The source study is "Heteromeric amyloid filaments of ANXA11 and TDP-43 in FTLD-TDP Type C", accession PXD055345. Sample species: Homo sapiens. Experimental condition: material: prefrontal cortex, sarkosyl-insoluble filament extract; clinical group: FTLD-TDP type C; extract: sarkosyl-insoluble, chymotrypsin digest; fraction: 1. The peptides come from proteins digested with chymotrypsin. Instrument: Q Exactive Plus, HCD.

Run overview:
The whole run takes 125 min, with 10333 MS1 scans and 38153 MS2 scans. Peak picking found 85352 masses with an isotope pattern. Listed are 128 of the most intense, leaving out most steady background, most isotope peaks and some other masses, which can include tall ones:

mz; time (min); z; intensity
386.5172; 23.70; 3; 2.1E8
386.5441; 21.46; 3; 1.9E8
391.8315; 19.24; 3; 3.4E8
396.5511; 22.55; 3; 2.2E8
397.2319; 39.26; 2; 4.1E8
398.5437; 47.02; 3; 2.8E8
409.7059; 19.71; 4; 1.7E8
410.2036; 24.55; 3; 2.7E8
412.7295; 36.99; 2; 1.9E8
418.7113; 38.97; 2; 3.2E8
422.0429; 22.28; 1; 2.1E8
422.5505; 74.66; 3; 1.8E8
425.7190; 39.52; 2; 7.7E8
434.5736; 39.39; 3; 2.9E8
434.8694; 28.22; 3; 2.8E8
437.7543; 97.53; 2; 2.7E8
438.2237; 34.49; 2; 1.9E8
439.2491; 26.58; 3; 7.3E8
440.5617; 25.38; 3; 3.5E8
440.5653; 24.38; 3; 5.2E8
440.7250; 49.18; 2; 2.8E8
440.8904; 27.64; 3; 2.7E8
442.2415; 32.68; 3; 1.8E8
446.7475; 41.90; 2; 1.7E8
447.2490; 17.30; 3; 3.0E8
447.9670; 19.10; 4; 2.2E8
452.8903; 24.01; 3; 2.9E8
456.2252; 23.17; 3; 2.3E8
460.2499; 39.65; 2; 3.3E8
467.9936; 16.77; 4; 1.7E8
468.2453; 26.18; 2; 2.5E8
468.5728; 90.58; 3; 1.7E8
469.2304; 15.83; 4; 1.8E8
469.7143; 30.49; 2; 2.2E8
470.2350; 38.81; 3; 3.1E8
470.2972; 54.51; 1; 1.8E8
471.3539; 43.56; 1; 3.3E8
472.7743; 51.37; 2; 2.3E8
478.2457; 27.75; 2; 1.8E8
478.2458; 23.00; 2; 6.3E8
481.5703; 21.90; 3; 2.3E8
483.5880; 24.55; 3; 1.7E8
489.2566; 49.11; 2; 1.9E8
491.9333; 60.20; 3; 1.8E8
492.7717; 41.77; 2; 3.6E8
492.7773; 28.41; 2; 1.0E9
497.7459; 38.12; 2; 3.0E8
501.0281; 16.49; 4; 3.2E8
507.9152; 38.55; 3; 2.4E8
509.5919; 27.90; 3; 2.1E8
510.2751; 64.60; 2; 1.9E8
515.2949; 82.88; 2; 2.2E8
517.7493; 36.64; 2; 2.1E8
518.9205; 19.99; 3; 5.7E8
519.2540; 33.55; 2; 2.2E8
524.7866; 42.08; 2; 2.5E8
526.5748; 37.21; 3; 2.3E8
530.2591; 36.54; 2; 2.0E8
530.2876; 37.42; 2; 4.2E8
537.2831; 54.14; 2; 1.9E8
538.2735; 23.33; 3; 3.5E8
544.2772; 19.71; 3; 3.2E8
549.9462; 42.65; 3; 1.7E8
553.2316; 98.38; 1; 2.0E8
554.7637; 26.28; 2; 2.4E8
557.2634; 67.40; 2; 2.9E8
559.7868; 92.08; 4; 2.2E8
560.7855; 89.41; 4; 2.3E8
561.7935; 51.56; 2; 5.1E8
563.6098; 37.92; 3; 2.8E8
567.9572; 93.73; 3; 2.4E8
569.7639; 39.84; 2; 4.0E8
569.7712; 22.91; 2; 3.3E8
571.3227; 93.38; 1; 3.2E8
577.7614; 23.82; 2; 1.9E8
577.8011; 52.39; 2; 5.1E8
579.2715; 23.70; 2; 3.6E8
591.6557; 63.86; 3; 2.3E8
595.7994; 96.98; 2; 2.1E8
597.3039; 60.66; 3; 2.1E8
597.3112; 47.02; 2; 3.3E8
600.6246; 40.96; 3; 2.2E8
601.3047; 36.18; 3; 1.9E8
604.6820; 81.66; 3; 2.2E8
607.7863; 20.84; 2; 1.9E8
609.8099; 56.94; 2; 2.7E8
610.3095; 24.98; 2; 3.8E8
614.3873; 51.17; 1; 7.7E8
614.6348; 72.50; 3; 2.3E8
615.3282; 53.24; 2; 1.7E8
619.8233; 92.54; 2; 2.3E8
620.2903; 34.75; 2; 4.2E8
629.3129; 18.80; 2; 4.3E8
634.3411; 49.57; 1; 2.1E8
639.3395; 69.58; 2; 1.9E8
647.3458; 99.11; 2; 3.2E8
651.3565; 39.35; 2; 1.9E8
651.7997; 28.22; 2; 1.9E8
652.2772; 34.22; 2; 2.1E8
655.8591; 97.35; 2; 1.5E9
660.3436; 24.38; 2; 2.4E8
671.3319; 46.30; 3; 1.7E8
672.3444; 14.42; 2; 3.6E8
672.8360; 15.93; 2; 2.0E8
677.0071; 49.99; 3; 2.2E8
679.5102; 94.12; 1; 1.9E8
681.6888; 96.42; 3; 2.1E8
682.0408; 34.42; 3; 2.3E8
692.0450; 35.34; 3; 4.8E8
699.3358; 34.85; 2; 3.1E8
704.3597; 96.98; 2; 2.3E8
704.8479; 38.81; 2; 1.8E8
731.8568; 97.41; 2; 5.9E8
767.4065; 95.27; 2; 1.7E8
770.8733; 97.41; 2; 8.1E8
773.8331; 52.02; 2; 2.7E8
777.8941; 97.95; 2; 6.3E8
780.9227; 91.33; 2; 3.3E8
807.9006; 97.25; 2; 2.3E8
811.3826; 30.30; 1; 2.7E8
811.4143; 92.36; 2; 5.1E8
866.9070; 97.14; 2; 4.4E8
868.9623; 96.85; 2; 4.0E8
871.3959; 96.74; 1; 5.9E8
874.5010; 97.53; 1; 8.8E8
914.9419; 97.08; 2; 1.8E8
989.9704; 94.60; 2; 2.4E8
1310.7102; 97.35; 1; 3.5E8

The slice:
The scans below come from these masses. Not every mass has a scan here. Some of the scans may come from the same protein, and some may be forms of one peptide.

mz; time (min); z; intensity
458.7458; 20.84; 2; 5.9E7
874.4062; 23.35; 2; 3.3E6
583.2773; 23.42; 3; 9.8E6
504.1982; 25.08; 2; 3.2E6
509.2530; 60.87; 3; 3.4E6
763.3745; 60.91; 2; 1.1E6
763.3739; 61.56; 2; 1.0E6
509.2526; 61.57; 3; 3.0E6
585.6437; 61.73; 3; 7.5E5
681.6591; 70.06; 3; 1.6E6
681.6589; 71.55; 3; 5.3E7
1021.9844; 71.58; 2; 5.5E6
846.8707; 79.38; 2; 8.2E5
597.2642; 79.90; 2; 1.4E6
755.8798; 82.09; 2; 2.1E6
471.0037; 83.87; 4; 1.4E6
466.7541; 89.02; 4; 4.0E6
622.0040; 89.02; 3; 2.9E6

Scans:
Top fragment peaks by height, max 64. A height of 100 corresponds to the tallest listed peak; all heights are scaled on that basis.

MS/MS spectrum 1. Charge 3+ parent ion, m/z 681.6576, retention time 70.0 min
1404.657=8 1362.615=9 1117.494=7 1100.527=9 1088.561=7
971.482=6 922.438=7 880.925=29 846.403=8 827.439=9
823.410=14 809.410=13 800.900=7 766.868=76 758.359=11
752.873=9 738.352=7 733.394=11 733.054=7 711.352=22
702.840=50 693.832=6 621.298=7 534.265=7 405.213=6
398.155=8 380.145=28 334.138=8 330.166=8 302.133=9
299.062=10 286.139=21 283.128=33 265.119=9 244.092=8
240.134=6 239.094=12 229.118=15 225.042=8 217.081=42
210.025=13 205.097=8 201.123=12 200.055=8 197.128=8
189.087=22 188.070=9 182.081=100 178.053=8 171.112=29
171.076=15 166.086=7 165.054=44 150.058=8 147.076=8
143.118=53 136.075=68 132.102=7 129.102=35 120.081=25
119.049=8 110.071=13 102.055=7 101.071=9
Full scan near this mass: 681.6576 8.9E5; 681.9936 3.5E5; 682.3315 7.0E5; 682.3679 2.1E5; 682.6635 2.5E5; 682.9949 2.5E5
Candidate: AVDFEKRIEGSGDQIDTY, fairly high
From: Dynamin-1 (DNM1, Q05193)
Annotated peaks:
1404.657=8 [?] 1362.615=9 [?] 1117.494=7 [?] 1100.527=9 [?] 1088.561=7 [?]
971.482=6 [?] 922.438=7 [b17-H2O++] 880.925=29 [b16++] 846.403=8 [?] 827.439=9 [?]
823.410=14 [b15++] 809.410=13 [?] 800.900=7 [?] 766.868=76 [b14++] 758.359=11 [b14-NH3++]
752.873=9 [?] 738.352=7 [?] 733.394=11 [?] 733.054=7 [?] 711.352=22 [?]
702.840=50 [b13++] 693.832=6 [b13-H2O++] 621.298=7 [?] 534.265=7 [?] 405.213=6 [FEK internal]
398.155=8 [y3] 380.145=28 [y3-H2O] 334.138=8 [?] 330.166=8 [IDT internal] 302.133=9 [?]
299.062=10 [?] 286.139=21 [b3] 283.128=33 [y2] 265.119=9 [y2-H2O] 244.092=8 [DQ internal]
240.134=6 [?] 239.094=12 [?] 229.118=15 [ID internal] 225.042=8 [?] 217.081=42 [DT internal]
210.025=13 [?] 205.097=8 [?] 201.123=12 [ID-CO internal] 200.055=8 [?] 197.128=8 [?]
189.087=22 [DT-CO internal] 188.070=9 [?] 182.081=100 [y1] 178.053=8 [?] 171.112=29 [b2]
171.076=15 [?] 166.086=7 [?] 165.054=44 [?] 150.058=8 [?] 147.076=8 [?]
143.118=53 [a2] 136.075=68 [Y immonium] 132.102=7 [?] 129.102=35 [?] 120.081=25 [F immonium]
119.049=8 [?] 110.071=13 [?] 102.055=7 [E immonium] 101.071=9 [Q immonium]

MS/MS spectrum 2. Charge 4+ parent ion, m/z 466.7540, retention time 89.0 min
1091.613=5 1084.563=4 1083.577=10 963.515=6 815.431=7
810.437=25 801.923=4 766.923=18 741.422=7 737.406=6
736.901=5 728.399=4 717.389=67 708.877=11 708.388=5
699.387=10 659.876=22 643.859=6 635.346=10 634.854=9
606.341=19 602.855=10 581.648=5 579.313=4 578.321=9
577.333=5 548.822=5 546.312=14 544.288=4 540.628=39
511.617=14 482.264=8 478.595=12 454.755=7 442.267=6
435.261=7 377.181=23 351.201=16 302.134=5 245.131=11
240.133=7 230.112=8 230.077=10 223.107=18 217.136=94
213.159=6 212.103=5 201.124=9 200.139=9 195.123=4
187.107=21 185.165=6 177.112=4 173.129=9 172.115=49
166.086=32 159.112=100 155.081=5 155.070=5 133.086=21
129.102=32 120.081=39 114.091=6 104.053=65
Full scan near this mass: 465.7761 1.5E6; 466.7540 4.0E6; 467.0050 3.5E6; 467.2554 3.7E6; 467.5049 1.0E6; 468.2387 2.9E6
Candidate: MLSVDNLKLRDVEKGF, high
From: Dynamin-1 (DNM1, Q05193)
Annotated peaks:
1091.613=5 [y9] 1084.563=4 [?] 1083.577=10 [?] 963.515=6 [y8] 815.431=7 [?]
810.437=25 [y14++] 801.923=4 [y14-NH3++] 766.923=18 [y13++] 741.422=7 [?] 737.406=6 [?]
736.901=5 [?] 728.399=4 [?] 717.389=67 [y12++] 708.877=11 [y12-NH3++] 708.388=5 [y12-H2O++]
699.387=10 [?] 659.876=22 [y11++] 643.859=6 [?] 635.346=10 [?] 634.854=9 [?]
606.341=19 [?] 602.855=10 [y10++] 581.648=5 [?] 579.313=4 [y5] 578.321=9 [y15+++]
577.333=5 [?] 548.822=5 [?] 546.312=14 [y9++] 544.288=4 [?] 540.628=39 [y14+++]
511.617=14 [y13+++] 482.264=8 [y8++] 478.595=12 [y12+++] 454.755=7 [?] 442.267=6 [?]
435.261=7 [?] 377.181=23 [?] 351.201=16 [y3] 302.134=5 [SVD internal] 245.131=11 [b2]
240.133=7 [?] 230.112=8 [?] 230.077=10 [DN internal] 223.107=18 [y2] 217.136=94 [a2]
213.159=6 [?] 212.103=5 [?] 201.124=9 [LS internal] 200.139=9 [?] 195.123=4 [?]
187.107=21 [SV internal] 185.165=6 [?] 177.112=4 [?] 173.129=9 [LS-CO internal] 172.115=49 [?]
166.086=32 [y1] 159.112=100 [SV-CO internal] 155.081=5 [?] 155.070=5 [?] 133.086=21 [?]
129.102=32 [?] 120.081=39 [F immonium] 114.091=6 [?] 104.053=65 [M immonium]

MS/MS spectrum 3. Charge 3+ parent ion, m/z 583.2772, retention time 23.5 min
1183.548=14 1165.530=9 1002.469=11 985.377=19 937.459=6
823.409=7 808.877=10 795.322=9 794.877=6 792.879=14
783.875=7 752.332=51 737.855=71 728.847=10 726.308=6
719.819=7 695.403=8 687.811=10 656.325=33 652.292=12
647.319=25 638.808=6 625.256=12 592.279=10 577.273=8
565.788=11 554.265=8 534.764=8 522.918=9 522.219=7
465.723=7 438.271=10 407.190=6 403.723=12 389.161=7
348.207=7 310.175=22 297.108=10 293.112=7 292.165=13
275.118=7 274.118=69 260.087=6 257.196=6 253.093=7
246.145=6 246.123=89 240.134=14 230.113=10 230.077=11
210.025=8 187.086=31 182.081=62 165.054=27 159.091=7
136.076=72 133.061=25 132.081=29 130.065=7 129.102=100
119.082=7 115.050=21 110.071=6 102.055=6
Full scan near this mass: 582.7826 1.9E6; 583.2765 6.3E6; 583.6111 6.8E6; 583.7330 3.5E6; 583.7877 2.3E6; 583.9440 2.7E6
Candidate: SWYKDDEEKEKKY, high
From: Dynamin-1 (DNM1, Q05193) (or a close relative)
Annotated peaks:
1183.548=14 [y9] 1165.530=9 [y9-H2O] 1002.469=11 [?] 985.377=19 [?] 937.459=6 [?]
823.409=7 [?] 808.877=10 [?] 795.322=9 [b6] 794.877=6 [?] 792.879=14 [?]
783.875=7 [b12++] 752.332=51 [?] 737.855=71 [y11++] 728.847=10 [y11-H2O++] 726.308=6 [?]
719.819=7 [b11++] 695.403=8 [y5] 687.811=10 [?] 656.325=33 [y10++] 652.292=12 [?]
647.319=25 [y10-H2O++] 638.808=6 [?] 625.256=12 [?] 592.279=10 [y9++] 577.273=8 [precursor-H2O+++]
565.788=11 [?] 554.265=8 [y12+++] 534.764=8 [y8++] 522.918=9 [?] 522.219=7 [YKDD internal]
465.723=7 [?] 438.271=10 [y3] 407.190=6 [YKD internal] 403.723=12 [y6-H2O++] 389.161=7 [b6-H2O++]
348.207=7 [y5++] 310.175=22 [y2] 297.108=10 [?] 293.112=7 [?] 292.165=13 [y2-H2O]
275.118=7 [?] 274.118=69 [b2] 260.087=6 [?] 257.196=6 [KK internal] 253.093=7 [?]
246.145=6 [?] 246.123=89 [a2] 240.134=14 [?] 230.113=10 [?] 230.077=11 [?]
210.025=8 [?] 187.086=31 [?] 182.081=62 [y1] 165.054=27 [?] 159.091=7 [W immonium]
136.076=72 [Y immonium] 133.061=25 [?] 132.081=29 [?] 130.065=7 [?] 129.102=100 [?]
119.082=7 [?] 115.050=21 [?] 110.071=6 [?] 102.055=6 [E immonium]

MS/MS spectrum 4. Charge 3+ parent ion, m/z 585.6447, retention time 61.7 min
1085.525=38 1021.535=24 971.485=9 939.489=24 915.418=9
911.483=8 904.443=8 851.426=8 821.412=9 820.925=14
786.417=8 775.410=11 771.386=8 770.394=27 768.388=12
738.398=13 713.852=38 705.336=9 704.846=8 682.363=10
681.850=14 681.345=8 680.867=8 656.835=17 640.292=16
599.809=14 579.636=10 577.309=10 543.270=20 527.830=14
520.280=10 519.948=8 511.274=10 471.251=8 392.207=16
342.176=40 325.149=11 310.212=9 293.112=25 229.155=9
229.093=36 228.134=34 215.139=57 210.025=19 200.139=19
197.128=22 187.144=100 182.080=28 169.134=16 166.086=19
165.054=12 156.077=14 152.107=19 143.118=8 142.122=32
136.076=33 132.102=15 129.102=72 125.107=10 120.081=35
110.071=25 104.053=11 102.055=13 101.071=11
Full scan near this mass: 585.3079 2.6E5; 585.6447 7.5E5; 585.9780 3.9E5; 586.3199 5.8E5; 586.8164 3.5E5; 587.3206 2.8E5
Candidate: LTINNIGIM(ox)KGGSKEY selected as M+1, high
From: Dynamin-1 (DNM1, Q05193)
Annotated peaks:
1085.525=38 [y10] 1021.535=24 [y10-CH4SO] 971.485=9 [?] 939.489=24 [?] 915.418=9 [y8]
911.483=8 [?] 904.443=8 [?] 851.426=8 [y8-CH4SO] 821.412=9 [?] 820.925=14 [y15++]
786.417=8 [?] 775.410=11 [?] 771.386=8 [?] 770.394=27 [y14++] 768.388=12 [y7]
738.398=13 [y14-CH4SO++] 713.852=38 [y13++] 705.336=9 [y13-NH3++] 704.846=8 [y13-H2O++] 682.363=10 [?]
681.850=14 [y13-CH4SO++] 681.345=8 [?] 680.867=8 [?] 656.835=17 [y12++] 640.292=16 [y6]
599.809=14 [y11++] 579.636=10 [precursor-NH3+++] 577.309=10 [?] 543.270=20 [y10++] 527.830=14 [?]
520.280=10 [?] 519.948=8 [?] 511.274=10 [?] 471.251=8 [?] 392.207=16 [?]
342.176=40 [INN internal] 325.149=11 [?] 310.212=9 [b3-H2O] 293.112=25 [y2-H2O] 229.155=9 [?]
229.093=36 [NN internal] 228.134=34 [IN internal] 215.139=57 [b2] 210.025=19 [?] 200.139=19 [IN-CO internal]
197.128=22 [b2-H2O] 187.144=100 [a2] 182.080=28 [y1] 169.134=16 [?] 166.086=19 [?]
165.054=12 [?] 156.077=14 [?] 152.107=19 [?] 143.118=8 [?] 142.122=32 [?]
136.076=33 [Y immonium] 132.102=15 [?] 129.102=72 [?] 125.107=10 [?] 120.081=35 [?]
110.071=25 [?] 104.053=11 [M immonium] 102.055=13 [E immonium] 101.071=11 [?]

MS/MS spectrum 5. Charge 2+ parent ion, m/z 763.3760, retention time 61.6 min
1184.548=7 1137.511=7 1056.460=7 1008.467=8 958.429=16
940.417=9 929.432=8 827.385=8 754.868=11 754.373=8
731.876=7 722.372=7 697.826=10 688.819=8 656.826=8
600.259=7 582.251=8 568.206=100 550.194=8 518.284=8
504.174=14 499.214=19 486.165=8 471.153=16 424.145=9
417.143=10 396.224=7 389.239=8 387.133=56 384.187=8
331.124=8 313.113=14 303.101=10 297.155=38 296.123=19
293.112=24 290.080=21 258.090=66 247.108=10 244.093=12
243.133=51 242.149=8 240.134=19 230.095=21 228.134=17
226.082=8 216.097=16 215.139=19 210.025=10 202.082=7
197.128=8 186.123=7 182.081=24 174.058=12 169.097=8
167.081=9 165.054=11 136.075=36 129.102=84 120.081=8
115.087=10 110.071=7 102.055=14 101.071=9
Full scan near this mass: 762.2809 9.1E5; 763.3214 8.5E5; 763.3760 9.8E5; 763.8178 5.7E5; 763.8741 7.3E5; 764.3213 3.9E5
Candidate: ELVKM(ox)EFDEKEL, high
From: Dynamin-1 (DNM1, Q05193)
Annotated peaks:
1184.548=7 [y9] 1137.511=7 [b9] 1056.460=7 [y8] 1008.467=8 [b8] 958.429=16 [?]
940.417=9 [?] 929.432=8 [?] 827.385=8 [?] 754.868=11 [precursor-NH3++] 754.373=8 [precursor-H2O++]
731.876=7 [?] 722.372=7 [?] 697.826=10 [b11++] 688.819=8 [b11-H2O++] 656.826=8 [?]
600.259=7 [?] 582.251=8 [?] 568.206=100 [?] 550.194=8 [?] 518.284=8 [y4]
504.174=14 [?] 499.214=19 [?] 486.165=8 [?] 471.153=16 [?] 424.145=9 [?]
417.143=10 [?] 396.224=7 [?] 389.239=8 [y3] 387.133=56 [?] 384.187=8 [?]
331.124=8 [?] 313.113=14 [?] 303.101=10 [?] 297.155=38 [?] 296.123=19 [?]
293.112=24 [?] 290.080=21 [?] 258.090=66 [?] 247.108=10 [?] 244.093=12 [?]
243.133=51 [b2] 242.149=8 [?] 240.134=19 [?] 230.095=21 [?] 228.134=17 [?]
226.082=8 [?] 216.097=16 [?] 215.139=19 [a2] 210.025=10 [?] 202.082=7 [?]
197.128=8 [?] 186.123=7 [?] 182.081=24 [?] 174.058=12 [?] 169.097=8 [?]
167.081=9 [?] 165.054=11 [?] 136.075=36 [?] 129.102=84 [?] 120.081=8 [F immonium]
115.087=10 [?] 110.071=7 [?] 102.055=14 [a1] 101.071=9 [?]

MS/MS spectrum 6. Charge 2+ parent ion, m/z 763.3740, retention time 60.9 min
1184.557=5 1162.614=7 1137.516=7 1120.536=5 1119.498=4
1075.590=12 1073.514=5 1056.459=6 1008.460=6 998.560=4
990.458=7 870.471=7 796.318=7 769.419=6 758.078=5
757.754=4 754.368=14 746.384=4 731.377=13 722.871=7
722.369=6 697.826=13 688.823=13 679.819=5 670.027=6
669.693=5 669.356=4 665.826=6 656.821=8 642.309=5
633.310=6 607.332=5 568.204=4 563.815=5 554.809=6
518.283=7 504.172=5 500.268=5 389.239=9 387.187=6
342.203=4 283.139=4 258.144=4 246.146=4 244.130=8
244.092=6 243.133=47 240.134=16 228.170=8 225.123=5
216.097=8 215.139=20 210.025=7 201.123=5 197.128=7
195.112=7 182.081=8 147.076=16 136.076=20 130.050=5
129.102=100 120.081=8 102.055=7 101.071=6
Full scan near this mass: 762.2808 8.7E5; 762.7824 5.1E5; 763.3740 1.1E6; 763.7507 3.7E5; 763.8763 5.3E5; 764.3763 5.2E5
Same precursor as scan 5. Recurring here: scan 5's b2, b8, b9, b11++, y3, y4, y8 and y9.
Candidate: ELVKM(ox)EFDEKEL, high
From: Dynamin-1 (DNM1, Q05193)
Annotated peaks:
1184.557=5 [y9] 1162.614=7 [?] 1137.516=7 [b9] 1120.536=5 [?] 1119.498=4 [b9-H2O]
1075.590=12 [?] 1073.514=5 [b9-CH4SO] 1056.459=6 [y8] 1008.460=6 [b8] 998.560=4 [?]
990.458=7 [b8-H2O] 870.471=7 [?] 796.318=7 [?] 769.419=6 [?] 758.078=5 [?]
757.754=4 [?] 754.368=14 [precursor-H2O++] 746.384=4 [b6] 731.377=13 [precursor-CH4SO++] 722.871=7 [?]
722.369=6 [?] 697.826=13 [b11++] 688.823=13 [b11-H2O++] 679.819=5 [?] 670.027=6 [?]
669.693=5 [?] 669.356=4 [?] 665.826=6 [?] 656.821=8 [?] 642.309=5 [y10++]
633.310=6 [y5] 607.332=5 [?] 568.204=4 [?] 563.815=5 [?] 554.809=6 [?]
518.283=7 [y4] 504.172=5 [?] 500.268=5 [y4-H2O] 389.239=9 [y3] 387.187=6 [EKE internal]
342.203=4 [b3] 283.139=4 [?] 258.144=4 [?] 246.146=4 [?] 244.130=8 [?]
244.092=6 [?] 243.133=47 [b2] 240.134=16 [?] 228.170=8 [?] 225.123=5 [b2-H2O]
216.097=8 [?] 215.139=20 [a2] 210.025=7 [?] 201.123=5 [?] 197.128=7 [?]
195.112=7 [?] 182.081=8 [?] 147.076=16 [?] 136.076=20 [?] 130.050=5 [?]
129.102=100 [?] 120.081=8 [F immonium] 102.055=7 [a1] 101.071=6 [?]

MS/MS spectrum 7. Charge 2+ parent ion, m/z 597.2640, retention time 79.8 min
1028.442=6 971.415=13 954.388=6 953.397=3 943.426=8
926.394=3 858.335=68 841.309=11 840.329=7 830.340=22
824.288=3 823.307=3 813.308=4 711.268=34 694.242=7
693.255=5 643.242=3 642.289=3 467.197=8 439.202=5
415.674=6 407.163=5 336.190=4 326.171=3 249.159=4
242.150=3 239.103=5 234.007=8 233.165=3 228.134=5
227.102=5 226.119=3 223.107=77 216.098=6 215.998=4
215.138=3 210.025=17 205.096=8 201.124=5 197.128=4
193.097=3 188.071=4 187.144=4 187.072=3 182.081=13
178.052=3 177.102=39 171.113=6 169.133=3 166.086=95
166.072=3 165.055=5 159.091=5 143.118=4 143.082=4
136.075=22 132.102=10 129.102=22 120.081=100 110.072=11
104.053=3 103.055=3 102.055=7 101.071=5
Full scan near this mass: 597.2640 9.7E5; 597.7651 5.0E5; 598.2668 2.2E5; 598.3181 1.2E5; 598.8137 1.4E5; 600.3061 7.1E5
Candidate: NTNHEDFIGF, high
From: Dynamin-1 (DNM1, Q05193) (or a close relative)
Annotated peaks:
1028.442=6 [b9] 971.415=13 [b8] 954.388=6 [b8-NH3] 953.397=3 [?] 943.426=8 [a8]
926.394=3 [?] 858.335=68 [b7] 841.309=11 [b7-NH3] 840.329=7 [b7-H2O] 830.340=22 [a7]
824.288=3 [?] 823.307=3 [?] 813.308=4 [?] 711.268=34 [b6] 694.242=7 [b6-NH3]
693.255=5 [b6-H2O] 643.242=3 [?] 642.289=3 [?] 467.197=8 [b4] 439.202=5 [a4]
415.674=6 [?] 407.163=5 [?] 336.190=4 [y3] 326.171=3 [?] 249.159=4 [?]
242.150=3 [?] 239.103=5 [?] 234.007=8 [?] 233.165=3 [?] 228.134=5 [?]
227.102=5 [?] 226.119=3 [?] 223.107=77 [y2] 216.098=6 [b2] 215.998=4 [?]
215.138=3 [?] 210.025=17 [?] 205.096=8 [y2-H2O] 201.124=5 [?] 197.128=4 [?]
193.097=3 [?] 188.071=4 [?] 187.144=4 [?] 187.072=3 [?] 182.081=13 [?]
178.052=3 [?] 177.102=39 [?] 171.113=6 [IG internal] 169.133=3 [?] 166.086=95 [y1]
166.072=3 [?] 165.055=5 [?] 159.091=5 [?] 143.118=4 [IG-CO internal] 143.082=4 [?]
136.075=22 [?] 132.102=10 [?] 129.102=22 [?] 120.081=100 [F immonium] 110.072=11 [H immonium]
104.053=3 [?] 103.055=3 [?] 102.055=7 [E immonium] 101.071=5 [?]

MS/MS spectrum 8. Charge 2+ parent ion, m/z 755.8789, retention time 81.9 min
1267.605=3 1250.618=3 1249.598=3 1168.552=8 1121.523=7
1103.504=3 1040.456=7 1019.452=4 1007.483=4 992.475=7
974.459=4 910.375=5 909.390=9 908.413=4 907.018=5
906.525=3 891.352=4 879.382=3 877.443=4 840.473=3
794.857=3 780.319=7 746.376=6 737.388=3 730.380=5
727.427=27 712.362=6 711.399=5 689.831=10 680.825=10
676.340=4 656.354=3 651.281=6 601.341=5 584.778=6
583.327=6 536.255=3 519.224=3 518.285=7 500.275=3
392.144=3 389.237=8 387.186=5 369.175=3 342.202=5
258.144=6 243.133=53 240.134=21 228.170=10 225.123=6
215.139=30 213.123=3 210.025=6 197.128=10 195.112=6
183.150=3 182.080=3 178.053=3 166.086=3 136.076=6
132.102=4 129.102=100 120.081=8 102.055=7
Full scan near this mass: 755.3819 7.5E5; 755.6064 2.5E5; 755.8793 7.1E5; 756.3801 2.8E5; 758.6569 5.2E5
Candidate: ELVKMEFDEKEL selected as M+1, high
From: Dynamin-1 (DNM1, Q05193)
Annotated peaks:
1267.605=3 [y10] 1250.618=3 [y10-NH3] 1249.598=3 [b10] 1168.552=8 [y9] 1121.523=7 [b9]
1103.504=3 [b9-H2O] 1040.456=7 [y8] 1019.452=4 [?] 1007.483=4 [?] 992.475=7 [b8]
974.459=4 [b8-H2O] 910.375=5 [?] 909.390=9 [?] 908.413=4 [?] 907.018=5 [?]
906.525=3 [?] 891.352=4 [?] 879.382=3 [?] 877.443=4 [b7] 840.473=3 [?]
794.857=3 [?] 780.319=7 [?] 746.376=6 [precursor-H2O++] 737.388=3 [?] 730.380=5 [b6]
727.427=27 [?] 712.362=6 [b6-H2O] 711.399=5 [?] 689.831=10 [b11++] 680.825=10 [b11-H2O++]
676.340=4 [?] 656.354=3 [?] 651.281=6 [?] 601.341=5 [b5] 584.778=6 [y9++]
583.327=6 [b5-H2O] 536.255=3 [KMEF internal] 519.224=3 [?] 518.285=7 [y4] 500.275=3 [y4-H2O]
392.144=3 [EFD internal] 389.237=8 [y3] 387.186=5 [EKE internal] 369.175=3 [EKE-H2O internal] 342.202=5 [b3]
258.144=6 [EK internal] 243.133=53 [b2] 240.134=21 [EK-H2O internal] 228.170=10 [VK internal] 225.123=6 [b2-H2O]
215.139=30 [a2] 213.123=3 [?] 210.025=6 [?] 197.128=10 [?] 195.112=6 [?]
183.150=3 [?] 182.080=3 [?] 178.053=3 [?] 166.086=3 [?] 136.076=6 [?]
132.102=4 [y1] 129.102=100 [?] 120.081=8 [F immonium] 102.055=7 [a1]

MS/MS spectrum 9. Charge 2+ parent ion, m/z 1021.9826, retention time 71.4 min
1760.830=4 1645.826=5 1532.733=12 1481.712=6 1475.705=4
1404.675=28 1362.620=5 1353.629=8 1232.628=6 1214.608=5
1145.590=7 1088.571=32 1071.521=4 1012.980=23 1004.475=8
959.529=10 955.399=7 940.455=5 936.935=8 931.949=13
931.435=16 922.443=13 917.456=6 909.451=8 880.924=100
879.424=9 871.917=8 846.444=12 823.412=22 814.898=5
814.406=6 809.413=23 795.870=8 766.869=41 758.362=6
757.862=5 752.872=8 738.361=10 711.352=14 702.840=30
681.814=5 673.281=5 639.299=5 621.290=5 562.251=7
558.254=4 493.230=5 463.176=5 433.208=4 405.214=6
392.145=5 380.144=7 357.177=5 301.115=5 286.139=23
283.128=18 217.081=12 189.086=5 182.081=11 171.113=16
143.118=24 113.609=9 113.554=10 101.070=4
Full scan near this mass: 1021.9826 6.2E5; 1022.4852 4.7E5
The same neutral mass as scan 1, in a different charge state. Recurring here: that scan's b2, b3, b13++, b14++, b15++, b16++, y1 and y2.
Candidate: AVDFEKRIEGSGDQIDTY, high
From: Dynamin-1 (DNM1, Q05193)
Annotated peaks:
1760.830=4 [b16] 1645.826=5 [b15] 1532.733=12 [b14] 1481.712=6 [y13] 1475.705=4 [?]
1404.675=28 [b13] 1362.620=5 [?] 1353.629=8 [y12] 1232.628=6 [b11] 1214.608=5 [b11-H2O]
1145.590=7 [b10] 1088.571=32 [b9] 1071.521=4 [?] 1012.980=23 [precursor-H2O++] 1004.475=8 [?]
959.529=10 [b8] 955.399=7 [y9] 940.455=5 [?] 936.935=8 [y16++] 931.949=13 [?]
931.435=16 [?] 922.443=13 [b17-H2O++] 917.456=6 [?] 909.451=8 [?] 880.924=100 [b16++]
879.424=9 [y15++] 871.917=8 [b16-H2O++] 846.444=12 [b7] 823.412=22 [b15++] 814.898=5 [b15-NH3++]
814.406=6 [b15-H2O++] 809.413=23 [?] 795.870=8 [?] 766.869=41 [b14++] 758.362=6 [b14-NH3++]
757.862=5 [b14-H2O++] 752.872=8 [?] 738.361=10 [?] 711.352=14 [?] 702.840=30 [b13++]
681.814=5 [?] 673.281=5 [?] 639.299=5 [y5] 621.290=5 [y5-H2O] 562.251=7 [b5]
558.254=4 [?] 493.230=5 [y4-H2O] 463.176=5 [?] 433.208=4 [b4] 405.214=6 [a4]
392.145=5 [DFE internal] 380.144=7 [y3-H2O] 357.177=5 [DQI internal] 301.115=5 [GDQ internal] 286.139=23 [b3]
283.128=18 [y2] 217.081=12 [DT internal] 189.086=5 [DT-CO internal] 182.081=11 [y1] 171.113=16 [b2]
143.118=24 [a2] 113.609=9 [?] 113.554=10 [?] 101.070=4 [Q immonium]

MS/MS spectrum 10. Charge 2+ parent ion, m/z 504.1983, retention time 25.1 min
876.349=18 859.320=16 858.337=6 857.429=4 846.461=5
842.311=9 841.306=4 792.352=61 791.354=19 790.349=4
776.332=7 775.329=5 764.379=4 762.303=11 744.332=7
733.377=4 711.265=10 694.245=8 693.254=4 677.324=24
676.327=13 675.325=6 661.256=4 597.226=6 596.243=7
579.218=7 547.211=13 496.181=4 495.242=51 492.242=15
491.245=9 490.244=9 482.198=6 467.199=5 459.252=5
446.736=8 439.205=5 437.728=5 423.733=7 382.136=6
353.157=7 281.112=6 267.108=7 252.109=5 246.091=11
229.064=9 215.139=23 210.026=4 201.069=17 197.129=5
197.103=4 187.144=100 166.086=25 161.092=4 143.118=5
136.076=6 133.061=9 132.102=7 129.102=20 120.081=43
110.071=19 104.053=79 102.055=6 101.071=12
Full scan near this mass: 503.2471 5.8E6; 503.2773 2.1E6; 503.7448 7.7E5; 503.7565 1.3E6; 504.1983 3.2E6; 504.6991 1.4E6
Candidate: MNTNHEDF, high
From: Dynamin-1 (DNM1, Q05193)
Annotated peaks:
876.349=18 [y7] 859.320=16 [y7-NH3] 858.337=6 [y7-H2O] 857.429=4 [?] 846.461=5 [?]
842.311=9 [b7] 841.306=4 [?] 792.352=61 [?] 791.354=19 [?] 790.349=4 [?]
776.332=7 [?] 775.329=5 [?] 764.379=4 [?] 762.303=11 [y6] 744.332=7 [?]
733.377=4 [?] 711.265=10 [?] 694.245=8 [?] 693.254=4 [?] 677.324=24 [?]
676.327=13 [?] 675.325=6 [?] 661.256=4 [y5] 597.226=6 [?] 596.243=7 [?]
579.218=7 [?] 547.211=13 [y4] 496.181=4 [NHED internal] 495.242=51 [?] 492.242=15 [?]
491.245=9 [?] 490.244=9 [?] 482.198=6 [TNHE internal] 467.199=5 [NTNH internal] 459.252=5 [?]
446.736=8 [?] 439.205=5 [?] 437.728=5 [?] 423.733=7 [?] 382.136=6 [HED internal]
353.157=7 [TNH internal] 281.112=6 [y2] 267.108=7 [?] 252.109=5 [?] 246.091=11 [b2]
229.064=9 [b2-NH3] 215.139=23 [?] 210.026=4 [?] 201.069=17 [?] 197.129=5 [?]
197.103=4 [?] 187.144=100 [?] 166.086=25 [y1] 161.092=4 [?] 143.118=5 [?]
136.076=6 [?] 133.061=9 [?] 132.102=7 [?] 129.102=20 [?] 120.081=43 [F immonium]
110.071=19 [H immonium] 104.053=79 [M immonium] 102.055=6 [E immonium] 101.071=12 [?]

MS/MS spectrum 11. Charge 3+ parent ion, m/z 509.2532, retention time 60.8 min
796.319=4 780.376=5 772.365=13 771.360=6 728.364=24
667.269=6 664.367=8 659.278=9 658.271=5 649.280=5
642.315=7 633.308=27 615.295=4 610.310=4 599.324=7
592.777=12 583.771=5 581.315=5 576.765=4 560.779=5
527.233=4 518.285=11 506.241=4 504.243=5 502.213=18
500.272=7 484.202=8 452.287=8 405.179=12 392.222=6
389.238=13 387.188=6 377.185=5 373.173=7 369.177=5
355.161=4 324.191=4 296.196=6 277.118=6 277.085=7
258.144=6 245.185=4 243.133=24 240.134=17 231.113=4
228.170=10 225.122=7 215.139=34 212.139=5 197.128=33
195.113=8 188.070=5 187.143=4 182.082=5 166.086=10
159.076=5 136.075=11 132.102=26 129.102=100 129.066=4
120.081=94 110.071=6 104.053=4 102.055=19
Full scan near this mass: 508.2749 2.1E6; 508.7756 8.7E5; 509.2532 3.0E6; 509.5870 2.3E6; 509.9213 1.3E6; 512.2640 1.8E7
The same neutral mass as scan 5, in a different charge state. The peaks in common include scan 5's b2, y3 and y4.
Candidate: ELVKM(ox)EFDEKEL, high
From: Dynamin-1 (DNM1, Q05193)
Annotated peaks:
796.319=4 [?] 780.376=5 [y6] 772.365=13 [?] 771.360=6 [?] 728.364=24 [b6-H2O]
667.269=6 [?] 664.367=8 [?] 659.278=9 [?] 658.271=5 [?] 649.280=5 [?]
642.315=7 [y10++] 633.308=27 [y5] 615.295=4 [y5-H2O] 610.310=4 [y10-CH4SO++] 599.324=7 [b5-H2O]
592.777=12 [y9++] 583.771=5 [y9-H2O++] 581.315=5 [?] 576.765=4 [?] 560.779=5 [y9-CH4SO++]
527.233=4 [?] 518.285=11 [y4] 506.241=4 [?] 504.243=5 [?] 502.213=18 [DEKE internal]
500.272=7 [y4-H2O] 484.202=8 [?] 452.287=8 [b4-H2O] 405.179=12 [KM(ox)E internal] 392.222=6 [?]
389.238=13 [y3] 387.188=6 [EKE internal] 377.185=5 [?] 373.173=7 [DEK internal] 369.177=5 [EKE-H2O internal]
355.161=4 [DEK-H2O internal] 324.191=4 [b3-H2O] 296.196=6 [?] 277.118=6 [EF internal] 277.085=7 [M(ox)E internal]
258.144=6 [EK internal] 245.185=4 [?] 243.133=24 [b2] 240.134=17 [EK-H2O internal] 231.113=4 [?]
228.170=10 [VK internal] 225.122=7 [b2-H2O] 215.139=34 [a2] 212.139=5 [?] 197.128=33 [?]
195.113=8 [?] 188.070=5 [?] 187.143=4 [?] 182.082=5 [?] 166.086=10 [?]
159.076=5 [?] 136.075=11 [?] 132.102=26 [y1] 129.102=100 [?] 129.066=4 [?]
120.081=94 [F immonium] 110.071=6 [?] 104.053=4 [M immonium] 102.055=19 [a1]

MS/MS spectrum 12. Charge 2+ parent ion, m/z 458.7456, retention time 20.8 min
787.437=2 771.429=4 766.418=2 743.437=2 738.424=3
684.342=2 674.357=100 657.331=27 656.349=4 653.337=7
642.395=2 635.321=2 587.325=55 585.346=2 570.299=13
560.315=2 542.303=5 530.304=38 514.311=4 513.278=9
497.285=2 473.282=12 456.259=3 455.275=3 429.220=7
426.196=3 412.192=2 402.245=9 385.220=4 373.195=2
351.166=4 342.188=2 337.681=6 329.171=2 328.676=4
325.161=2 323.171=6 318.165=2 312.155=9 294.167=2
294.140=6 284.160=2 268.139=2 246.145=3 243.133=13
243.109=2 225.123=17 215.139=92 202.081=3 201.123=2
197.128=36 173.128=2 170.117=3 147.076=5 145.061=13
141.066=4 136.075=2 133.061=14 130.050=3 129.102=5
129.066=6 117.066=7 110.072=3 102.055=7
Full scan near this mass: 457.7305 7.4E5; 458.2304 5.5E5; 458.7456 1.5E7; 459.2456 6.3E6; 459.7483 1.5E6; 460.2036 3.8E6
Candidate: ELSGGARIN, high
From: Dynamin-1 (DNM1, Q05193) (or a close relative)
Annotated peaks:
787.437=2 [y8] 771.429=4 [?] 766.418=2 [b8-H2O] 743.437=2 [?] 738.424=3 [?]
684.342=2 [?] 674.357=100 [y7] 657.331=27 [y7-NH3] 656.349=4 [y7-H2O] 653.337=7 [b7-H2O]
642.395=2 [?] 635.321=2 [?] 587.325=55 [y6] 585.346=2 [?] 570.299=13 [y6-NH3]
560.315=2 [?] 542.303=5 [?] 530.304=38 [y5] 514.311=4 [?] 513.278=9 [y5-NH3]
497.285=2 [?] 473.282=12 [y4] 456.259=3 [y4-NH3] 455.275=3 [y4-H2O] 429.220=7 [?]
426.196=3 [b5-H2O] 412.192=2 [?] 402.245=9 [y3] 385.220=4 [y3-NH3] 373.195=2 [?]
351.166=4 [?] 342.188=2 [GGAR internal] 337.681=6 [y7++] 329.171=2 [y7-NH3++] 328.676=4 [y7-H2O++]
325.161=2 [?] 323.171=6 [?] 318.165=2 [?] 312.155=9 [b3-H2O] 294.167=2 [y6++]
294.140=6 [?] 284.160=2 [?] 268.139=2 [?] 246.145=3 [y2] 243.133=13 [b2]
243.109=2 [?] 225.123=17 [b2-H2O] 215.139=92 [a2] 202.081=3 [SGG internal] 201.123=2 [LS internal]
197.128=36 [?] 173.128=2 [LS-CO internal] 170.117=3 [?] 147.076=5 [?] 145.061=13 [SG internal]
141.066=4 [?] 136.075=2 [?] 133.061=14 [y1] 130.050=3 [?] 129.102=5 [?]
129.066=6 [GA internal] 117.066=7 [SG-CO internal] 110.072=3 [?] 102.055=7 [a1]

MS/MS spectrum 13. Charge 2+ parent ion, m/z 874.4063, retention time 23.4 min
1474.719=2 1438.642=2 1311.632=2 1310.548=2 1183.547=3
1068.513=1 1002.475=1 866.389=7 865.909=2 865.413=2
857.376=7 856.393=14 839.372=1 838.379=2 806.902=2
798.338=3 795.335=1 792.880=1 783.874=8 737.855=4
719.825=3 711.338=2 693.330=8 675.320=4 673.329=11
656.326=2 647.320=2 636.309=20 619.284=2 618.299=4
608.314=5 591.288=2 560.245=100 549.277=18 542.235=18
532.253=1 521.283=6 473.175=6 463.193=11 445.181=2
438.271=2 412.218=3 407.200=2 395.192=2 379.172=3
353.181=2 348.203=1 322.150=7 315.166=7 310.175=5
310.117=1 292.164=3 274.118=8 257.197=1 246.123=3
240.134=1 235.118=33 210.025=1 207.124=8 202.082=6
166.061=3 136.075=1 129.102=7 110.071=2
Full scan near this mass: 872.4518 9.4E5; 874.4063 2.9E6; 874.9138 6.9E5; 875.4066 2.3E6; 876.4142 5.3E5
The same neutral mass as scan 3, in a different charge state and at about the same time. Shared peaks include scan 3's b6, b11++, b12++, y2, y3, y9, y10++ and y11++.
Candidate: SWYKDDEEKEKKY, fairly high
From: Dynamin-1 (DNM1, Q05193) (or a close relative)
Annotated peaks:
1474.719=2 [?] 1438.642=2 [b11] 1311.632=2 [y10] 1310.548=2 [b10] 1183.547=3 [y9]
1068.513=1 [y8] 1002.475=1 [?] 866.389=7 [?] 865.909=2 [precursor-H2O++ M+1] 865.413=2 [precursor-H2O++]
857.376=7 [?] 856.393=14 [?] 839.372=1 [?] 838.379=2 [?] 806.902=2 [?]
798.338=3 [?] 795.335=1 [b6] 792.880=1 [?] 783.874=8 [b12++] 737.855=4 [y11++]
719.825=3 [b11++] 711.338=2 [?] 693.330=8 [?] 675.320=4 [?] 673.329=11 [?]
656.326=2 [y10++] 647.320=2 [y10-H2O++] 636.309=20 [?] 619.284=2 [?] 618.299=4 [?]
608.314=5 [?] 591.288=2 [?] 560.245=100 [?] 549.277=18 [?] 542.235=18 [?]
532.253=1 [?] 521.283=6 [?] 473.175=6 [?] 463.193=11 [?] 445.181=2 [?]
438.271=2 [y3] 412.218=3 [?] 407.200=2 [?] 395.192=2 [?] 379.172=3 [?]
353.181=2 [?] 348.203=1 [?] 322.150=7 [?] 315.166=7 [?] 310.175=5 [y2]
310.117=1 [?] 292.164=3 [y2-H2O] 274.118=8 [b2] 257.197=1 [?] 246.123=3 [a2]
240.134=1 [?] 235.118=33 [?] 210.025=1 [?] 207.124=8 [?] 202.082=6 [?]
166.061=3 [?] 136.075=1 [Y immonium] 129.102=7 [?] 110.071=2 [?]

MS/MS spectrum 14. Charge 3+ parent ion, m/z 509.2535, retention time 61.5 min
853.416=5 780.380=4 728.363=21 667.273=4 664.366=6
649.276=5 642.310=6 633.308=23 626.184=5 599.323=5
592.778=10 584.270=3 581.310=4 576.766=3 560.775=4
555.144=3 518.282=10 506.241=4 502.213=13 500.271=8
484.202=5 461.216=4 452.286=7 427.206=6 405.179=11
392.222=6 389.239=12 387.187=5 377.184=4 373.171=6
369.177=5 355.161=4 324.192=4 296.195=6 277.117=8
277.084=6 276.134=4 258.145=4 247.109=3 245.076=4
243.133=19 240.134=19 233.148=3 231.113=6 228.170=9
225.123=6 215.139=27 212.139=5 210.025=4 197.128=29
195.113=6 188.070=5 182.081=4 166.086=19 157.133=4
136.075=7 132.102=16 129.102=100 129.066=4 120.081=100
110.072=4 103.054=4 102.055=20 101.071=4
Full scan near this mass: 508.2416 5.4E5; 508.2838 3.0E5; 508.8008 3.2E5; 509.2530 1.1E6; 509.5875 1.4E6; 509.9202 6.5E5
Same precursor as scan 11. The peaks in common include that scan's b2, y1, y3, y4, y5, y6, y9++ and y10++.
Candidate: ELVKM(ox)EFDEKEL, high
From: Dynamin-1 (DNM1, Q05193)
Annotated peaks:
853.416=5 [?] 780.380=4 [y6] 728.363=21 [b6-H2O] 667.273=4 [?] 664.366=6 [?]
649.276=5 [?] 642.310=6 [y10++] 633.308=23 [y5] 626.184=5 [?] 599.323=5 [b5-H2O]
592.778=10 [y9++] 584.270=3 [y9-NH3++] 581.310=4 [?] 576.766=3 [?] 560.775=4 [y9-CH4SO++]
555.144=3 [?] 518.282=10 [y4] 506.241=4 [?] 502.213=13 [DEKE internal] 500.271=8 [y4-H2O]
484.202=5 [?] 461.216=4 [?] 452.286=7 [b4-H2O] 427.206=6 [?] 405.179=11 [KM(ox)E internal]
392.222=6 [?] 389.239=12 [y3] 387.187=5 [EKE internal] 377.184=4 [?] 373.171=6 [DEK internal]
369.177=5 [EKE-H2O internal] 355.161=4 [DEK-H2O internal] 324.192=4 [b3-H2O] 296.195=6 [?] 277.117=8 [EF internal]
277.084=6 [M(ox)E internal] 276.134=4 [?] 258.145=4 [EK internal] 247.109=3 [?] 245.076=4 [DE internal]
243.133=19 [b2] 240.134=19 [EK-H2O internal] 233.148=3 [?] 231.113=6 [?] 228.170=9 [VK internal]
225.123=6 [b2-H2O] 215.139=27 [a2] 212.139=5 [?] 210.025=4 [?] 197.128=29 [?]
195.113=6 [?] 188.070=5 [?] 182.081=4 [?] 166.086=19 [?] 157.133=4 [?]
136.075=7 [?] 132.102=16 [y1] 129.102=100 [?] 129.066=4 [?] 120.081=100 [F immonium]
110.072=4 [?] 103.054=4 [?] 102.055=20 [a1] 101.071=4 [?]

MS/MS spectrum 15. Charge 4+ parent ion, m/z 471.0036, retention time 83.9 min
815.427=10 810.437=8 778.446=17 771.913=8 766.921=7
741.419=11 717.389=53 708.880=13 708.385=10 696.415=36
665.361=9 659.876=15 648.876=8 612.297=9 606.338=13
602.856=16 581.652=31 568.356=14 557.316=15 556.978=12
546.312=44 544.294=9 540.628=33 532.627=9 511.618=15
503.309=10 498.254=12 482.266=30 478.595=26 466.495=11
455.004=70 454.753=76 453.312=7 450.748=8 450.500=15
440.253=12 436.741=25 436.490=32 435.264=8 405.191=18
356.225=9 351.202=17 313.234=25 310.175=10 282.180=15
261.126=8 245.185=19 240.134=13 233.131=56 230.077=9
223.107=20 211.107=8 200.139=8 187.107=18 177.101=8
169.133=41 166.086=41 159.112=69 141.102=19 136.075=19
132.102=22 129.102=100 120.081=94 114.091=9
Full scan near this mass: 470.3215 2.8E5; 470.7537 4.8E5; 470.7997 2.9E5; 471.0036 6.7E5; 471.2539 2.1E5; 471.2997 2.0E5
Candidate: M(ox)LSVDNLKLRDVEKGF selected as M+1, high
From: Dynamin-1 (DNM1, Q05193)
Annotated peaks:
815.427=10 [?] 810.437=8 [y14++] 778.446=17 [?] 771.913=8 [?] 766.921=7 [y13++]
741.419=11 [?] 717.389=53 [y12++] 708.880=13 [y12-NH3++] 708.385=10 [y12-H2O++] 696.415=36 [?]
665.361=9 [?] 659.876=15 [y11++] 648.876=8 [?] 612.297=9 [b6-CH4SO] 606.338=13 [?]
602.856=16 [y10++] 581.652=31 [?] 568.356=14 [?] 557.316=15 [?] 556.978=12 [?]
546.312=44 [y9++] 544.294=9 [?] 540.628=33 [y14+++] 532.627=9 [?] 511.618=15 [y13+++]
503.309=10 [?] 498.254=12 [b5-CH4SO] 482.266=30 [y8++] 478.595=26 [y12+++] 466.495=11 [precursor-NH3++++]
455.004=70 [precursor-CH4SO++++ M+1] 454.753=76 [precursor-CH4SO++++] 453.312=7 [?] 450.748=8 [?] 450.500=15 [?]
440.253=12 [y11+++] 436.741=25 [?] 436.490=32 [?] 435.264=8 [?] 405.191=18 [?]
356.225=9 [?] 351.202=17 [y3] 313.234=25 [?] 310.175=10 [?] 282.180=15 [?]
261.126=8 [b2] 245.185=19 [?] 240.134=13 [?] 233.131=56 [a2] 230.077=9 [?]
223.107=20 [y2] 211.107=8 [?] 200.139=8 [?] 187.107=18 [?] 177.101=8 [?]
169.133=41 [?] 166.086=41 [y1] 159.112=69 [?] 141.102=19 [?] 136.075=19 [?]
132.102=22 [?] 129.102=100 [?] 120.081=94 [F immonium] 114.091=9 [?]

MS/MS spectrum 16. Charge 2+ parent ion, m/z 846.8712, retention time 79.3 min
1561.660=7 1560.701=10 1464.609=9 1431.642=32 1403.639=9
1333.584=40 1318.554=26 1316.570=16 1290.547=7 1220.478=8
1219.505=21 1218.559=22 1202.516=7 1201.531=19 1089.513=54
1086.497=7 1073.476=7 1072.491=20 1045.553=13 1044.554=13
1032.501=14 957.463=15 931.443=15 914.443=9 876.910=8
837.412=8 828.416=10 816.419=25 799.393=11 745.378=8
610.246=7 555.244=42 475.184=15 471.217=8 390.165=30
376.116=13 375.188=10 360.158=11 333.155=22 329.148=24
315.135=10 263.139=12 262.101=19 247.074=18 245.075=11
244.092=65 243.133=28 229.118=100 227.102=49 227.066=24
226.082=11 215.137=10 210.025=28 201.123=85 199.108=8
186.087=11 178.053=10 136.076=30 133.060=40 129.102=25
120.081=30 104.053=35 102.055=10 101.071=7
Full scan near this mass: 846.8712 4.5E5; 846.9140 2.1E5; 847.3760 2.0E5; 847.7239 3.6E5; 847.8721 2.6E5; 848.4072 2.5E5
Candidate: DLMDEGTDARDVLEN, high
From: Dynamin-1 (DNM1, Q05193) (or a close relative)
Annotated peaks:
1561.660=7 [?] 1560.701=10 [b14] 1464.609=9 [y13] 1431.642=32 [b13] 1403.639=9 [a13]
1333.584=40 [y12] 1318.554=26 [b12] 1316.570=16 [y12-NH3] 1290.547=7 [?] 1220.478=8 [?]
1219.505=21 [?] 1218.559=22 [y11] 1202.516=7 [?] 1201.531=19 [y11-NH3] 1089.513=54 [y10]
1086.497=7 [?] 1073.476=7 [?] 1072.491=20 [y10-NH3] 1045.553=13 [?] 1044.554=13 [?]
1032.501=14 [y9] 957.463=15 [?] 931.443=15 [y8] 914.443=9 [?] 876.910=8 [?]
837.412=8 [?] 828.416=10 [?] 816.419=25 [y7] 799.393=11 [y7-NH3] 745.378=8 [y6]
610.246=7 [b11++] 555.244=42 [?] 475.184=15 [b4] 471.217=8 [?] 390.165=30 [?]
376.116=13 [MDE internal] 375.188=10 [y3] 360.158=11 [b3] 333.155=22 [?] 329.148=24 [?]
315.135=10 [?] 263.139=12 [?] 262.101=19 [y2] 247.074=18 [MD internal] 245.075=11 [y2-NH3]
244.092=65 [y2-H2O] 243.133=28 [LE internal] 229.118=100 [b2] 227.102=49 [?] 227.066=24 [?]
226.082=11 [?] 215.137=10 [LE-CO internal] 210.025=28 [?] 201.123=85 [a2] 199.108=8 [?]
186.087=11 [?] 178.053=10 [?] 136.076=30 [?] 133.060=40 [y1] 129.102=25 [?]
120.081=30 [?] 104.053=35 [M immonium] 102.055=10 [E immonium] 101.071=7 [?]

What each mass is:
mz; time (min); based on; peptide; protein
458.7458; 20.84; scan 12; ELSGGARIN; DNM1 (or a close relative)
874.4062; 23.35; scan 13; SWYKDDEEKEKKY; DNM1 (or a close relative)
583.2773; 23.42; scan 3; SWYKDDEEKEKKY; DNM1 (or a close relative)
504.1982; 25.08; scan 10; MNTNHEDF; DNM1
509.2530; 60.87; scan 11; ELVKM(ox)EFDEKEL; DNM1
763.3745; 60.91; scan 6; ELVKM(ox)EFDEKEL; DNM1
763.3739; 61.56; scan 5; ELVKM(ox)EFDEKEL; DNM1
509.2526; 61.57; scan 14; ELVKM(ox)EFDEKEL; DNM1
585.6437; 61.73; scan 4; LTINNIGIM(ox)KGGSKEY selected as M+1; DNM1
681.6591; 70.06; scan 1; AVDFEKRIEGSGDQIDTY; DNM1
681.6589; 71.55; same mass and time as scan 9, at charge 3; AVDFEKRIEGSGDQIDTY; DNM1
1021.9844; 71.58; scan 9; AVDFEKRIEGSGDQIDTY; DNM1
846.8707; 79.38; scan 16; DLMDEGTDARDVLEN; DNM1 (or a close relative)
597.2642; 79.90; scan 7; NTNHEDFIGF; DNM1 (or a close relative)
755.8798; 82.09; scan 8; ELVKMEFDEKEL selected as M+1; DNM1
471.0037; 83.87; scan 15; M(ox)LSVDNLKLRDVEKGF selected as M+1; DNM1
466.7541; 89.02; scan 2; MLSVDNLKLRDVEKGF; DNM1
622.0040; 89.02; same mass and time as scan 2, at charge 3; MLSVDNLKLRDVEKGF; DNM1

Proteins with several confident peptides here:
- Scans 1, 2, 3, 4, 5, 6, 7, 8, 9, 10, 11, 12, 13, 14, 15 and 16: 9 peptides of Dynamin-1 (DNM1, Q05193). These scans cover residues 208-222, 337-363, 373-384, 486-496, 526-541 and 551-579 of its 864 residues. 4 of the peptides could also come from a close relative.